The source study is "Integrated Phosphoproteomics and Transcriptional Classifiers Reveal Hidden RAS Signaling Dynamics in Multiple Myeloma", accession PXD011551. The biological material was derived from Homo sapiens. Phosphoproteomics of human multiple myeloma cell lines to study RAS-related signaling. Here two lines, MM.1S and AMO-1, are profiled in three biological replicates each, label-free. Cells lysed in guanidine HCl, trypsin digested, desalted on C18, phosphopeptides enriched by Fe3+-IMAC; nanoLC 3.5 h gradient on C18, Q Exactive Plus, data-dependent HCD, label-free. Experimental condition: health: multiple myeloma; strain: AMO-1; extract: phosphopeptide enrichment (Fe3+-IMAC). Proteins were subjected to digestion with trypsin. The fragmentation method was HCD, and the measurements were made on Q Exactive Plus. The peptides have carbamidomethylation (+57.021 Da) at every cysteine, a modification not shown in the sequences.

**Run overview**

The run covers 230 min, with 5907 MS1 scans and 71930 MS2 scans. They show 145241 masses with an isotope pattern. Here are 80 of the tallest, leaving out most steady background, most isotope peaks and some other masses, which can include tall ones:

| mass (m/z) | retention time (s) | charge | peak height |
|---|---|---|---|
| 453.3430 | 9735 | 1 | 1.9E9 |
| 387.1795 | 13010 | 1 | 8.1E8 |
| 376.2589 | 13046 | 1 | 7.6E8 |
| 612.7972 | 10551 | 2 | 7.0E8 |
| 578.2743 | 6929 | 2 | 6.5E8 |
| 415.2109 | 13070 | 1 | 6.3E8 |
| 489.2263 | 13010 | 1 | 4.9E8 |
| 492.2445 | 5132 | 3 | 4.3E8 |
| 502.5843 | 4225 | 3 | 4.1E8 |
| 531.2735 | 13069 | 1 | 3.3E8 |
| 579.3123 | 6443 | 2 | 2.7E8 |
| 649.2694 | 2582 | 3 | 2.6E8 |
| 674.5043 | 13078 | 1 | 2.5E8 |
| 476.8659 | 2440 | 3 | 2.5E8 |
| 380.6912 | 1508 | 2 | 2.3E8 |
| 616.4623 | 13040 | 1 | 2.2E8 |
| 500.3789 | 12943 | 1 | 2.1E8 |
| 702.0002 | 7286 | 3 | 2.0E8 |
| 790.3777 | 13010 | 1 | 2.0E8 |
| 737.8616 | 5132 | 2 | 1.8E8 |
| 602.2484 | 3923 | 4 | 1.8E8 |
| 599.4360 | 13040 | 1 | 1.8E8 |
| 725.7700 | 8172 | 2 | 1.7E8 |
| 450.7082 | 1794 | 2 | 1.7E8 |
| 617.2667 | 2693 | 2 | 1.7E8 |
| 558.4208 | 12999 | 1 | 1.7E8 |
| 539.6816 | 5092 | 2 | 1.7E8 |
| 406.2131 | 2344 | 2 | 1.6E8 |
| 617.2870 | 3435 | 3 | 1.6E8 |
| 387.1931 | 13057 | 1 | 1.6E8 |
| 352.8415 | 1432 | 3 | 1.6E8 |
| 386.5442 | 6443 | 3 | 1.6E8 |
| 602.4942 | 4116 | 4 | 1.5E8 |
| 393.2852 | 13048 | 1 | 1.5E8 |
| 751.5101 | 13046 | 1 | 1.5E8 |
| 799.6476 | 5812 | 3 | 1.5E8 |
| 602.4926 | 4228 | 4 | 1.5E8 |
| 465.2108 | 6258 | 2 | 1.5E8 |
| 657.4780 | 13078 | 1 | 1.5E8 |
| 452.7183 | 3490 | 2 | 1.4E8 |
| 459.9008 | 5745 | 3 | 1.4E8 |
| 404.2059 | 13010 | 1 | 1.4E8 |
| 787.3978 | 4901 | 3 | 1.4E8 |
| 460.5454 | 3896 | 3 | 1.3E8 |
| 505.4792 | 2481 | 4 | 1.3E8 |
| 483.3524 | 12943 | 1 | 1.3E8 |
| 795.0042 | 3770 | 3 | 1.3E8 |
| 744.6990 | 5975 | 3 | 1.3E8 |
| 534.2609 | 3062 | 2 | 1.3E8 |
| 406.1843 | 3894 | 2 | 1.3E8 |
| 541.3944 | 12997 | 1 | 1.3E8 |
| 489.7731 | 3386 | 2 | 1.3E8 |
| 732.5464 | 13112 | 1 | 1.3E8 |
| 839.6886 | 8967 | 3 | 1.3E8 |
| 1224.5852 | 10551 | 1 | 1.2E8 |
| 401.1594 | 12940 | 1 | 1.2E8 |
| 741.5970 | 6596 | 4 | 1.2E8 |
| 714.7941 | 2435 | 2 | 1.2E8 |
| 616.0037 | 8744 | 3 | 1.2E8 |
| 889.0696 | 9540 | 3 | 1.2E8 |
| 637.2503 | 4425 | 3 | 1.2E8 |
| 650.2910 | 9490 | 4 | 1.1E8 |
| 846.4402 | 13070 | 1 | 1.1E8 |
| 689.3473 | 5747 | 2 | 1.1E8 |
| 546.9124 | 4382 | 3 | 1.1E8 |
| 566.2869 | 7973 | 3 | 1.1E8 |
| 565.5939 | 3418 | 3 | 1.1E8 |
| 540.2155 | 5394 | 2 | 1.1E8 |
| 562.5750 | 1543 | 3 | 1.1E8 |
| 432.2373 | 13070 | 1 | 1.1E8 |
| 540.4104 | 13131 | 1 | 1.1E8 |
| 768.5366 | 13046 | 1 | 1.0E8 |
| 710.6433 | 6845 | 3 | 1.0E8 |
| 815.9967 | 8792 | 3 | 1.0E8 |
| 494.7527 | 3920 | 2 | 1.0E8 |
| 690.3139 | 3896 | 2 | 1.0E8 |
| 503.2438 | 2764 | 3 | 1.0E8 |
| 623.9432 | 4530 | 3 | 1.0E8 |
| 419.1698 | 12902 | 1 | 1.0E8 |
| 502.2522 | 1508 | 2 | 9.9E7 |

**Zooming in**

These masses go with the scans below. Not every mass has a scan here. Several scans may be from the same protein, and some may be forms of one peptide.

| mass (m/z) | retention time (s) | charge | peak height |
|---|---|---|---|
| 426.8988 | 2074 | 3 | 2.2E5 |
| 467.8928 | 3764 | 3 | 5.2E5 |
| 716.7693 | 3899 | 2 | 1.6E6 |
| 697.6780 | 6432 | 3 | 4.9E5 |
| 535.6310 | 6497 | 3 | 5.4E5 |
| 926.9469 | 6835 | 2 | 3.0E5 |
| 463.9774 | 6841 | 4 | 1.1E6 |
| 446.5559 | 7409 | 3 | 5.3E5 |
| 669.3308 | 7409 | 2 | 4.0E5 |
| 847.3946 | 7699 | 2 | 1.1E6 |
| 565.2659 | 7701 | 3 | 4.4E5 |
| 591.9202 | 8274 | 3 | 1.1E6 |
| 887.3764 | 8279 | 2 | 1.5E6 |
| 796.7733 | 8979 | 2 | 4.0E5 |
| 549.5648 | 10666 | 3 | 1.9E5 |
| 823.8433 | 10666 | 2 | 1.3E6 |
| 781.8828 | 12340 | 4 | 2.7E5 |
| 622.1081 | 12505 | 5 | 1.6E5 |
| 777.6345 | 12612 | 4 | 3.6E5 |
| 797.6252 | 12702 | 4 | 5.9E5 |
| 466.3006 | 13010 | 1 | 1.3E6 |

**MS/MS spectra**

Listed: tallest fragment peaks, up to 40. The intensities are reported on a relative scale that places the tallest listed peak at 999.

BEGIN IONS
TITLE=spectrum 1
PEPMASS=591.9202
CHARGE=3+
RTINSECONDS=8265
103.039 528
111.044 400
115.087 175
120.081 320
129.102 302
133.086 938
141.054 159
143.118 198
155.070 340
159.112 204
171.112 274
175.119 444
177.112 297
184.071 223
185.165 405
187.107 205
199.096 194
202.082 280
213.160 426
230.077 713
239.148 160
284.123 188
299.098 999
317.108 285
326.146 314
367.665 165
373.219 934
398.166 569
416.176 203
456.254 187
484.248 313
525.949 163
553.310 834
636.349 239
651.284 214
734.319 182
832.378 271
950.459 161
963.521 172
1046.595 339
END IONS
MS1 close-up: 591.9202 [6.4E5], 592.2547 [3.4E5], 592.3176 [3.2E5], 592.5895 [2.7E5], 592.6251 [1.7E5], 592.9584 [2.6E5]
Labelled peaks:
175.119	y1+ +R
373.219	y3+ +PT
651.284	y5+ +PT[Phospho]
326.146	y5++
230.077	b2+ +ND
317.108	b3+ +S
416.176	b4+ +V
456.254	y4-H3PO4+
553.310	y5-H3PO4+
734.319	y6-H3PO4+
367.665	y6-H3PO4++
299.098	b3-H2O+
398.166	b4-H2O+
202.082	a2+
143.118	internal VA-CO
159.112	internal SV-CO
171.112	internal VA
185.165	internal VI-CO
187.107	internal SV
213.160	internal VI
Interpretation: NDSVIVADQT[Phospho]PT[Phospho]PTR (prob. 99%)

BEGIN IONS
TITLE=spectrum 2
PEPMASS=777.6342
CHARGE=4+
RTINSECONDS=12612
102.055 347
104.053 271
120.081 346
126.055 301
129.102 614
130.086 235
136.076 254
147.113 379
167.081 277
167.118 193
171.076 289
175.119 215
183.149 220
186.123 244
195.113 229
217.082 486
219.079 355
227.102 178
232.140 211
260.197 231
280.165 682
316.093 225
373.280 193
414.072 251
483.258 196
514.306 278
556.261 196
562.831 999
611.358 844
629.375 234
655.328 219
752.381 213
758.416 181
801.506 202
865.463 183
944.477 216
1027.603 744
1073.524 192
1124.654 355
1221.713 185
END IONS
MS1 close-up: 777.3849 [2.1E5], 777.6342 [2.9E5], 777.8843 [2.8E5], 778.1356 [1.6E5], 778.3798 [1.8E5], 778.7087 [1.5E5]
Labelled peaks:
147.113	y1+ +K
260.197	y2+ +I
373.280	y3+ +L
801.506	y7+
1027.603	y9+ +PE
514.306	y9++
1124.654	y10+ +P
562.831	y10++
1221.713	y11+ +P
611.358	y11++
414.072	b3+ +DMS[Phospho]
129.102	y1-H2O+
130.086	y1-NH3+
316.093	b3-H3PO4+
219.079	a2+
167.118	internal PP-CO
186.123	internal GK
195.113	internal PP
217.082	internal SE
227.102	internal PE
556.261	internal PETEV
655.328	internal PETEVV
102.055	imm(E)
104.053	imm(M)
Interpretation: DMS[Phospho]PLSETEMALGKDVTPPPETEVVLIK at M+1 (prob. 85%)

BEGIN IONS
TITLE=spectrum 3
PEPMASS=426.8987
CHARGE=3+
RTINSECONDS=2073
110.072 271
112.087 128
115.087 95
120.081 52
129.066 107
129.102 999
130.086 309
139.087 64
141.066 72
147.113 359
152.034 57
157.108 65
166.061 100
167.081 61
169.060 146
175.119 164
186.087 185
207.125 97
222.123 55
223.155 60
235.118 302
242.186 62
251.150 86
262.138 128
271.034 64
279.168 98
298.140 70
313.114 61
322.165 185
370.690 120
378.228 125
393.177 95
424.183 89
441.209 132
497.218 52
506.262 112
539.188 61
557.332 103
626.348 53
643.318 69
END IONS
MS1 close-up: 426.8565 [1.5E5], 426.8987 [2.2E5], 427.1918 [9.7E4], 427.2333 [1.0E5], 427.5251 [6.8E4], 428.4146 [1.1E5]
Labelled peaks:
147.113	y1+ +K
557.332	y5+
279.168	y5++
186.087	b2+ +GQ
129.102	y1-H2O+
130.086	y1-NH3+
242.186	y2-H2O+
626.348	y6-H3PO4+
169.060	b2-NH3+
298.140	internal PEA
Interpretation: GQLKKS[Phospho]PEALK (prob. 90%)

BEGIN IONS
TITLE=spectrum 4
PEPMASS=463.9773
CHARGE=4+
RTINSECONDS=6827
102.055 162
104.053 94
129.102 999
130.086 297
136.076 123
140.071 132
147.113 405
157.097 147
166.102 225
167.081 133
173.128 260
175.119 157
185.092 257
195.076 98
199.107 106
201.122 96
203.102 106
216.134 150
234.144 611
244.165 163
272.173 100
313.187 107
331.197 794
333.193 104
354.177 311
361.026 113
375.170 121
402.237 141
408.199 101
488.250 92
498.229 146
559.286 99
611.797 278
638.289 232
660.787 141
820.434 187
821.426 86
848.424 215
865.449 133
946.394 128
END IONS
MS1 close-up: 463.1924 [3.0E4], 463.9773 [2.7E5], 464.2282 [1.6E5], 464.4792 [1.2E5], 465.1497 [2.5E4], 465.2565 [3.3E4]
Labelled peaks:
147.113	y1+ +K
234.144	y2+ +S
331.197	y3+ +P
166.102	y3++
402.237	y4+ +A
129.102	y1-H2O+
130.086	y1-NH3+
216.134	y2-H2O+
313.187	y3-H2O+
157.097	y3-H2O++
498.229	b4-H2O+
946.394	b8-H2O+
660.787	b11-H2O++
102.055	a1+
203.102	a2+
167.081	internal PS-H2O
185.092	internal PS
375.170	internal KMD
488.250	internal IKMD
104.053	imm(M)
Interpretation: ETERAS[Phospho]PIKMDLAPSK (prob. 85%); alternatively ET[Phospho]ERASPIKMDLAPSK (prob. 5%)
Same sequence; the site is what is uncertain.

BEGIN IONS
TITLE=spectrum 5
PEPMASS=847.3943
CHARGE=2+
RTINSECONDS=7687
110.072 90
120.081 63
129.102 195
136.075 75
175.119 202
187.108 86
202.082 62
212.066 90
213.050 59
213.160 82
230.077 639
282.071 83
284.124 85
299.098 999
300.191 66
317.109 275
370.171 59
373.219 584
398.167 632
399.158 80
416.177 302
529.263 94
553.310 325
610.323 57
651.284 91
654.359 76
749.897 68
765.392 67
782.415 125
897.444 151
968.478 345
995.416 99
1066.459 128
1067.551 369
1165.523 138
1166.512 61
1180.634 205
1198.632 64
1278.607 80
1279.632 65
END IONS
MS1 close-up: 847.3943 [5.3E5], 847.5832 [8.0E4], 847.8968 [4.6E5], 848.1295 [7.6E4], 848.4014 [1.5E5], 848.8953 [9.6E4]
Compared with scan 1, the neutral mass is about 79.96 Da lighter. Shared peaks include that scan's b2+, b3+, b4+, y1+, y3+ and y5+.
Labelled peaks:
175.119	y1+ +R
373.219	y3+ +PT
651.284	y5+ +PT[Phospho]
995.416	y8+ +DQT
1066.459	y9+ +A
1165.523	y10+ +V
1278.607	y11+ +I
230.077	b2+ +ND
317.109	b3+ +S
416.177	b4+ +V
529.263	b5+ +I
553.310	y5-H3PO4+
654.359	y6-H3PO4+
782.415	y7-H3PO4+
897.444	y8-H3PO4+
968.478	y9-H3PO4+
1067.551	y10-H3PO4+
1180.634	y11-H3PO4+
212.066	b2-H2O+
213.050	b2-NH3+
299.098	b3-H2O+
398.167	b4-H2O+
610.323	b6-H2O+
202.082	a2+
187.108	internal SV
213.160	internal VI
300.191	internal SVI
Interpretation: NDSVIVADQTPT[Phospho]PTR (prob. 95%)

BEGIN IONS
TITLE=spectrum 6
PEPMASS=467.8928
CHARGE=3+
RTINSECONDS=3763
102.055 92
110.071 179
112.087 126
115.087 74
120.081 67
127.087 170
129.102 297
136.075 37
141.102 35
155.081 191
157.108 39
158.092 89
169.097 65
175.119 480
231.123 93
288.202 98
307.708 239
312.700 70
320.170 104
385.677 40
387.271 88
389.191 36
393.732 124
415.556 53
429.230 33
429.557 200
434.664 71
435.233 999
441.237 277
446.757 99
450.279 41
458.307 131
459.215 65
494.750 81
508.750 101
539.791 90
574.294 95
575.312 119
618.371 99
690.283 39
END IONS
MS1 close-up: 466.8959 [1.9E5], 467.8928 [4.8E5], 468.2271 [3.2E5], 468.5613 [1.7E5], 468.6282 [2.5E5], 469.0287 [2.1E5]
Labelled peaks:
175.119	y1+ +R
288.202	y2+ +L
387.271	y3+ +V
458.307	y4+ +A
307.708	y5++ +R
393.732	y7++ +GD
320.170	b2+ +RY
157.108	y1-H2O+
158.092	y1-NH3+
574.294	y10-H3PO4++
389.191	b3-H3PO4+
690.283	b6-H3PO4+
459.215	b8-H3PO4++
508.750	b9-H3PO4++
435.233	precursor-H3PO4+++
102.055	imm(E)
112.087	imm(R-NH3)
136.075	imm(Y)
Interpretation: RYS[Phospho]EGDRAVLR (prob. 99%)

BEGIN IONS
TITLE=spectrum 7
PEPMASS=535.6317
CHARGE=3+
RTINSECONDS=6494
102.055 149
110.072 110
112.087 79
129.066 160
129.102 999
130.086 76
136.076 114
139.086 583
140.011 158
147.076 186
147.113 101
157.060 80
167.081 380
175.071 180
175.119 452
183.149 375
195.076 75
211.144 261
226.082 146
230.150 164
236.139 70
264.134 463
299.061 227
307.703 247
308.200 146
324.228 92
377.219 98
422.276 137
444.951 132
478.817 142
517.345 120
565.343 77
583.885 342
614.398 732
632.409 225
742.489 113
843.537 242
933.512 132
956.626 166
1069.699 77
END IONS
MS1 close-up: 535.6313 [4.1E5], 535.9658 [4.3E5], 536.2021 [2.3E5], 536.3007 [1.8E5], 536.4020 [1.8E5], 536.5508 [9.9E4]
Labelled peaks:
175.119	y1+ +R
517.345	y4+ +TLK
614.398	y5+ +P
307.703	y5++
742.489	y6+ +K
843.537	y7+ +T
422.276	y7++
956.626	y8+ +L
478.817	y8++
1069.699	y9+ +I
583.885	y10++ +P
632.409	y11++ +P
175.071	b2+ +SS
157.060	b2-H2O+
147.076	a2+
324.228	internal PIL
112.087	imm(R-NH3)
Interpretation: SSS[Phospho]PPILTKPTLKR (prob. 85%); alternatively SS[Phospho]SPPILTKPTLKR (prob. 5%); alternatively S[Phospho]SSPPILTKPTLKR (prob. 5%)
Same sequence; the site is what is uncertain.

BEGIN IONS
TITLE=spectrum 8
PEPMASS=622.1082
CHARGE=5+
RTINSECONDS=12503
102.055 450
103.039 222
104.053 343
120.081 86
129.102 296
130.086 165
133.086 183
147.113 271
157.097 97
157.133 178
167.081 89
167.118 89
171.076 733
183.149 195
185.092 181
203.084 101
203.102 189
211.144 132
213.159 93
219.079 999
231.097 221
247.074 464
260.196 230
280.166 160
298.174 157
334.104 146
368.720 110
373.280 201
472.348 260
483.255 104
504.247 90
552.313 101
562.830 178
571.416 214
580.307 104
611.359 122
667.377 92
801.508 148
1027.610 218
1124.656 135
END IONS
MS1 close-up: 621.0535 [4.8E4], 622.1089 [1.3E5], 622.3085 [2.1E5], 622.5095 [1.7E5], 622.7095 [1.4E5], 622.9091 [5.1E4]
Labelled peaks:
147.113	y1+ +K
260.196	y2+ +I
373.280	y3+ +L
472.348	y4+ +V
571.416	y5+ +V
801.508	y7+ +TE
1027.610	y9+ +PE
1124.656	y10+ +P
562.830	y10++
611.359	y11++ +P
247.074	b2+ +DM
334.104	b3+ +S
129.102	y1-H2O+
130.086	y1-NH3+
219.079	a2+
157.097	internal SP-CO
167.081	internal SP-H2O
183.149	internal PL-CO
185.092	internal SP
203.084	internal MA
203.102	internal ET-CO
211.144	internal PL
213.159	internal VL
231.097	internal ET
280.166	internal SPL-H2O
298.174	internal SPL
102.055	imm(E)
104.053	imm(M)
Interpretation: DMSPLSETEMALGKDVT[Phospho]PPPETEVVLIK (prob. 40%); alternatively DMSPLS[Phospho]ETEMALGKDVTPPPETEVVLIK (prob. 30%); alternatively DMSPLSET[Phospho]EMALGKDVTPPPETEVVLIK (prob. 15%)
Same sequence; the site is what is uncertain.

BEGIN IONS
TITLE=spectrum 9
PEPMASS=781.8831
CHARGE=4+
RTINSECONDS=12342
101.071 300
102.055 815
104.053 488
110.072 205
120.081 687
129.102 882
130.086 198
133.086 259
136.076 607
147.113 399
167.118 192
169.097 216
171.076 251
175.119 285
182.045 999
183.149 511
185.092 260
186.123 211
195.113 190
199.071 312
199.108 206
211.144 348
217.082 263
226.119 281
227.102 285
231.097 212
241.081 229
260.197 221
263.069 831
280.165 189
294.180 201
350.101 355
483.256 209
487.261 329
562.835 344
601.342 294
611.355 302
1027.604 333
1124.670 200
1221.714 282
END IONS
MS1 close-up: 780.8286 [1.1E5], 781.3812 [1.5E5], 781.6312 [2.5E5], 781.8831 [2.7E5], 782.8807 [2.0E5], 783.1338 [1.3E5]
Labelled peaks:
147.113	y1+ +K
260.197	y2+ +I
1027.604	y9+
562.835	y10++ +P
1221.714	y11+ +P
611.355	y11++
263.069	b2+ +DM[Oxidation]
350.101	b3+ +S
129.102	y1-H2O+
130.086	y1-NH3+
199.071	b2-CH4SO+
102.055	imm(E)
104.053	imm(M)
Interpretation: DM[Oxidation]SPLSETEMALGKDVT[Phospho]PPPETEVVLIK at M+2 (prob. 35%); alternatively DM[Oxidation]SPLS[Phospho]ETEMALGKDVTPPPETEVVLIK at M+2 (prob. 35%); alternatively DM[Oxidation]SPLSET[Phospho]EMALGKDVTPPPETEVVLIK at M+2 (prob. 15%)
Same sequence; the site is what is uncertain.

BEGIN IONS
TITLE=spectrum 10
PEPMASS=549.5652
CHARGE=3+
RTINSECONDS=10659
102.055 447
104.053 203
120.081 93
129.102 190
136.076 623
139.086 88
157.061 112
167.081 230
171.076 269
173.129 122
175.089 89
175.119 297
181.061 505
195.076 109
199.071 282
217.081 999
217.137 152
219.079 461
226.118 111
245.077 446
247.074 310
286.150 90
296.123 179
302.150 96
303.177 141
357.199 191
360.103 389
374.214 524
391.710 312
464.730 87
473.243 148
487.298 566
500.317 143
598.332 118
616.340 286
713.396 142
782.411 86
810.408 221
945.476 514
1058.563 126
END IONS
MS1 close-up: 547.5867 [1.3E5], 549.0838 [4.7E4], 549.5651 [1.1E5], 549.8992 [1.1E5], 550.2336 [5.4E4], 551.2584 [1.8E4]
Labelled peaks:
175.119	y1+ +R
303.177	y2+ +Q
374.214	y3+ +A
487.298	y4+ +L
616.340	y5+ +E
713.396	y6+ +P
357.199	y6++
245.077	b2+ +DE
360.103	b3+ +D
286.150	y2-NH3+
598.332	y5-H2O+
782.411	y7-H3PO4+
391.710	y7-H3PO4++
945.476	y8-H3PO4+
473.243	y8-H3PO4++
1058.563	y9-H3PO4+
217.081	a2+
219.079	internal DM-CO
247.074	internal DM
102.055	imm(E)
104.053	imm(M)
136.076	imm(Y)
Interpretation: DEDMLYS[Phospho]PELAQR (prob. 99%)

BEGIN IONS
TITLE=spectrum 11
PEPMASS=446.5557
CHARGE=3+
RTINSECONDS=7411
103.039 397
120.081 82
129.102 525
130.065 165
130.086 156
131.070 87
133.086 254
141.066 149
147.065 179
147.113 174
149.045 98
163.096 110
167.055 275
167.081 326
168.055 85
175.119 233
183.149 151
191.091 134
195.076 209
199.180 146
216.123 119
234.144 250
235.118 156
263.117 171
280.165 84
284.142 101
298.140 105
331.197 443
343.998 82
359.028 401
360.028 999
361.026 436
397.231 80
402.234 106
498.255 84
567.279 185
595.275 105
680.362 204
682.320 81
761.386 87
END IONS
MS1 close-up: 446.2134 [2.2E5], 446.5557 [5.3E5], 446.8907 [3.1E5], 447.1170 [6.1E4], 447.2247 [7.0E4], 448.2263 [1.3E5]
Relative to scan 4, this peptide measures about 515.23 Da lighter. Shared peaks include scan 4's y1+, y2+, y3+ and y4+.
Labelled peaks:
147.113	y1+ +K
234.144	y2+ +S
331.197	y3+ +P
402.234	y4+ +A
761.386	y7+ +MDL
129.102	y1-H2O+
130.086	y1-NH3+
141.066	b2-H3PO4+
Interpretation: AS[Phospho]PIKMDLAPSK (prob. 99%)

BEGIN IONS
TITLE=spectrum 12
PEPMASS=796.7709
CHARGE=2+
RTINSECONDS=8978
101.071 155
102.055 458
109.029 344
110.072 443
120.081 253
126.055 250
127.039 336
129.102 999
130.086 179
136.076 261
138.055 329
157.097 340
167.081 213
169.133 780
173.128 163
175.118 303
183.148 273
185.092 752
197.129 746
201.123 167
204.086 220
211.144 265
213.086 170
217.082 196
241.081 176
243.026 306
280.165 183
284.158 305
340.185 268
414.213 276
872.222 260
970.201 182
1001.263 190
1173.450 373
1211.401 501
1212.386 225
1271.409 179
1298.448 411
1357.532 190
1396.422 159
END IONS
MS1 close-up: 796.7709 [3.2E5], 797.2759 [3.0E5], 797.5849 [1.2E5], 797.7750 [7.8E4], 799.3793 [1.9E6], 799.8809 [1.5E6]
Labelled peaks: nothing assigned
Interpretation: unidentified

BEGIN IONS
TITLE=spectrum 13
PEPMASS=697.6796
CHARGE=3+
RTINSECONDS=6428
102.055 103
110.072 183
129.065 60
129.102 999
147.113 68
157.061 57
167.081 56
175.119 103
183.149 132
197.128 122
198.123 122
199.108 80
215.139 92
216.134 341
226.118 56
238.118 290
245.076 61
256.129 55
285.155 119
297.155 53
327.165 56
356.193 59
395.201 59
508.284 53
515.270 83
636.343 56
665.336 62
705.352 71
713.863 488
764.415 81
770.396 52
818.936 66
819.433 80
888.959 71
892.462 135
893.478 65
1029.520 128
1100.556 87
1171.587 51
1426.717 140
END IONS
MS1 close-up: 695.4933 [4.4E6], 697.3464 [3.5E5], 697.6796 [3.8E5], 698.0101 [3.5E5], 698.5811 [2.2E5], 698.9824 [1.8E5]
Labelled peaks:
175.119	y1+ +R
395.201	y3+ +YG
508.284	y4+ +L
636.343	y5+ +Q
764.415	y6+ +Q
892.462	y7+ +Q
1029.520	y8+ +H
515.270	y8++
1100.556	y9+ +A
1171.587	y10+ +A
665.336	y12++ +SA
1426.717	y13+ +P
713.863	y13++
770.396	y14++ +L
818.936	y15++ +P
216.134	b2+ +SK
705.352	y13-NH3++
888.959	y17-H3PO4++
198.123	b2-H2O+
199.108	b2-NH3+
285.155	b3-H3PO4+
356.193	b4-H3PO4+
238.118	internal PSA-H2O
256.129	internal PSA
327.165	internal PSAA
110.072	imm(H)
819.433	y15++ M+1
Interpretation: SKS[Phospho]APLPSAAAHQQQLYGR at M+1 (prob. 98%)

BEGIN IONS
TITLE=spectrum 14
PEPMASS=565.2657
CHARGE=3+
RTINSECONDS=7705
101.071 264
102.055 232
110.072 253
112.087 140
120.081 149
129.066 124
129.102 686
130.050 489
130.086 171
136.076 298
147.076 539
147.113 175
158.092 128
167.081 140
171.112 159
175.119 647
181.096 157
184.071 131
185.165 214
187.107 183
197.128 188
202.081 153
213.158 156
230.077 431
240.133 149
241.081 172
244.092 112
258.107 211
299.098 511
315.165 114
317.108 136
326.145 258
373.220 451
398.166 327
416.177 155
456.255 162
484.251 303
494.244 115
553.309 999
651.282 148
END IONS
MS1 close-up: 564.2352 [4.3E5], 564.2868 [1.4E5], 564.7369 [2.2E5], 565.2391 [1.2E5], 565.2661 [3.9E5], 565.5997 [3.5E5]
Same neutral mass as scan 5, in a different charge state and at about the same time. The peaks in common include scan 5's b2+, b3+, b4+, y1+, y3+ and y5+.
Labelled peaks:
175.119	y1+ +R
373.220	y3+ +PT
651.282	y5+ +PT[Phospho]
326.145	y5++
230.077	b2+ +ND
317.108	b3+ +S
416.177	b4+ +V
158.092	y1-NH3+
456.255	y4-H3PO4+
553.309	y5-H3PO4+
299.098	b3-H2O+
398.166	b4-H2O+
202.081	a2+
171.112	internal VA
185.165	internal VI-CO
187.107	internal SV
213.158	internal VI
244.092	internal DQ
101.071	imm(Q)
112.087	imm(R-NH3)
Interpretation: NDSVIVADQTPT[Phospho]PTR (prob. 99%)

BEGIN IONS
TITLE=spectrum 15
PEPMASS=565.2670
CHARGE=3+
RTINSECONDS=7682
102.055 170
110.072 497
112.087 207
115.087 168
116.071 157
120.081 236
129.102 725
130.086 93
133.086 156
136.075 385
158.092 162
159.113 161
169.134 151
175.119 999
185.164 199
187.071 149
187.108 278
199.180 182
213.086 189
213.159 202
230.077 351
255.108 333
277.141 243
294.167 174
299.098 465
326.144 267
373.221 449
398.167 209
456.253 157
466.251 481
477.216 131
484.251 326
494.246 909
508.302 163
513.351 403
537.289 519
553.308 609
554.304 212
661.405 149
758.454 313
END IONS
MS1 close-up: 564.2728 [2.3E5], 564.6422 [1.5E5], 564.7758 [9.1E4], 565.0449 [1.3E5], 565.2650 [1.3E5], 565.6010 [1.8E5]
Same precursor as scan 14 and at about the same time. Recurring here: that scan's b2+, y1+, y3+ and y5++.
Labelled peaks:
175.119	y1+ +R
373.221	y3+ +PT
326.144	y5++ +PT[Phospho]
230.077	b2+ +ND
158.092	y1-NH3+
456.253	y4-H3PO4+
553.308	y5-H3PO4+
299.098	b3-H2O+
398.167	b4-H2O+
112.087	imm(R-NH3)
Interpretation: NDSVIVADQTPT[Phospho]PTR (prob. 90%)

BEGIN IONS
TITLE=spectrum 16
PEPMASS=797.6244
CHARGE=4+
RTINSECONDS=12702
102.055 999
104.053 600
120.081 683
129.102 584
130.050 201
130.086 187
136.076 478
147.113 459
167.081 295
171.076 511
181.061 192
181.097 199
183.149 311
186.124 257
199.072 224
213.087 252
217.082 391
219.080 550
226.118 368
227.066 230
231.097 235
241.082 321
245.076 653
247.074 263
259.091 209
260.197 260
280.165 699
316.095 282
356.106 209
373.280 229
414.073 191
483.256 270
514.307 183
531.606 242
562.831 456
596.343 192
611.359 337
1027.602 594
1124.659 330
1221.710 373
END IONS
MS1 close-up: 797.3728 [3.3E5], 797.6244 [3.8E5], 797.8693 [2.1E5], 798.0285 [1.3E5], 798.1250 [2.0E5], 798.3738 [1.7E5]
Labelled peaks:
147.113	y1+ +K
260.197	y2+ +I
373.280	y3+ +L
1027.602	y9+
514.307	y9++
1124.659	y10+ +P
562.831	y10++
1221.710	y11+ +P
611.359	y11++
247.074	b2+ +DM
414.073	b3+ +S[Phospho]
129.102	y1-H2O+
130.086	y1-NH3+
316.095	b3-H3PO4+
219.080	a2+
102.055	imm(E)
104.053	imm(M)
Interpretation: DMS[Phospho]PLSETEMALGKDVT[Phospho]PPPETEVVLIK at M+1 (prob. 35%); alternatively DMS[Phospho]PLS[Phospho]ETEMALGKDVTPPPETEVVLIK at M+1 (prob. 35%); alternatively DMS[Phospho]PLSET[Phospho]EMALGKDVTPPPETEVVLIK at M+1 (prob. 15%)
Same sequence; the site is what is uncertain.

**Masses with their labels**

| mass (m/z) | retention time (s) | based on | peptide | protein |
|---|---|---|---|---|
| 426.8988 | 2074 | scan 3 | GQLKKS[Phospho]PEALK | KAT6A |
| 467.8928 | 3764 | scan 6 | RYS[Phospho]EGDRAVLR | KAT6A |
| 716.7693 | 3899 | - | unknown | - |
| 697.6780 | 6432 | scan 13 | SKS[Phospho]APLPSAAAHQQQLYGR at M+1 | KAT6A |
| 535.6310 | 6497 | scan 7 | SSS[Phospho]PPILTKPTLKR (site uncertain) | KAT6A |
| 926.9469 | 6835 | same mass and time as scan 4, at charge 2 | ETERAS[Phospho]PIKMDLAPSK (site uncertain) | MAP4 |
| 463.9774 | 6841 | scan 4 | ETERAS[Phospho]PIKMDLAPSK (site uncertain) | MAP4 |
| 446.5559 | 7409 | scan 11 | AS[Phospho]PIKMDLAPSK | MAP4 |
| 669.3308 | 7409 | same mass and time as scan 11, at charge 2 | AS[Phospho]PIKMDLAPSK | MAP4 |
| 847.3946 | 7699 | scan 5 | NDSVIVADQTPT[Phospho]PTR | ATF2 |
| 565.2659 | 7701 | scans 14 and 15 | NDSVIVADQTPT[Phospho]PTR | ATF2 |
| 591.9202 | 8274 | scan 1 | NDSVIVADQT[Phospho]PT[Phospho]PTR | ATF2 |
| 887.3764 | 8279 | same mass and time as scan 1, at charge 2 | NDSVIVADQT[Phospho]PT[Phospho]PTR | ATF2 |
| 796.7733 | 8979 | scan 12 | unknown | - |
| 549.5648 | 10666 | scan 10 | DEDMLYS[Phospho]PELAQR | WBP11 |
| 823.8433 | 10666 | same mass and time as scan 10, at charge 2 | DEDMLYS[Phospho]PELAQR | WBP11 |
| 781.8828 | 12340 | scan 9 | DM[Oxidation]SPLSETEMALGKDVT[Phospho]PPPETEVVLIK at M+2 (site uncertain) | MAP4 |
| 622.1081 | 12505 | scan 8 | DMSPLSETEMALGKDVT[Phospho]PPPETEVVLIK (site uncertain) | MAP4 |
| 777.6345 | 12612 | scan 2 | DMS[Phospho]PLSETEMALGKDVTPPPETEVVLIK at M+1 | MAP4 |
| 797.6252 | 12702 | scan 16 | DMS[Phospho]PLSETEMALGKDVT[Phospho]PPPETEVVLIK at M+1 (site uncertain) | MAP4 |
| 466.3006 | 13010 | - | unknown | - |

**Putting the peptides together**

- Scans 2, 4, 8, 9, 11 and 16: 3 peptides of Microtubule-associated protein 4 (MAP4, P27816). These scans cover residues 353-368 and 505-532 of its 1152 residues.
- Scans 3, 6, 7 and 13: 4 peptides of Histone acetyltransferase KAT6A (KAT6A, Q92794). These scans cover residues 949-959, 972-982, 999-1012 and 1859-1877 of its 2004 residues.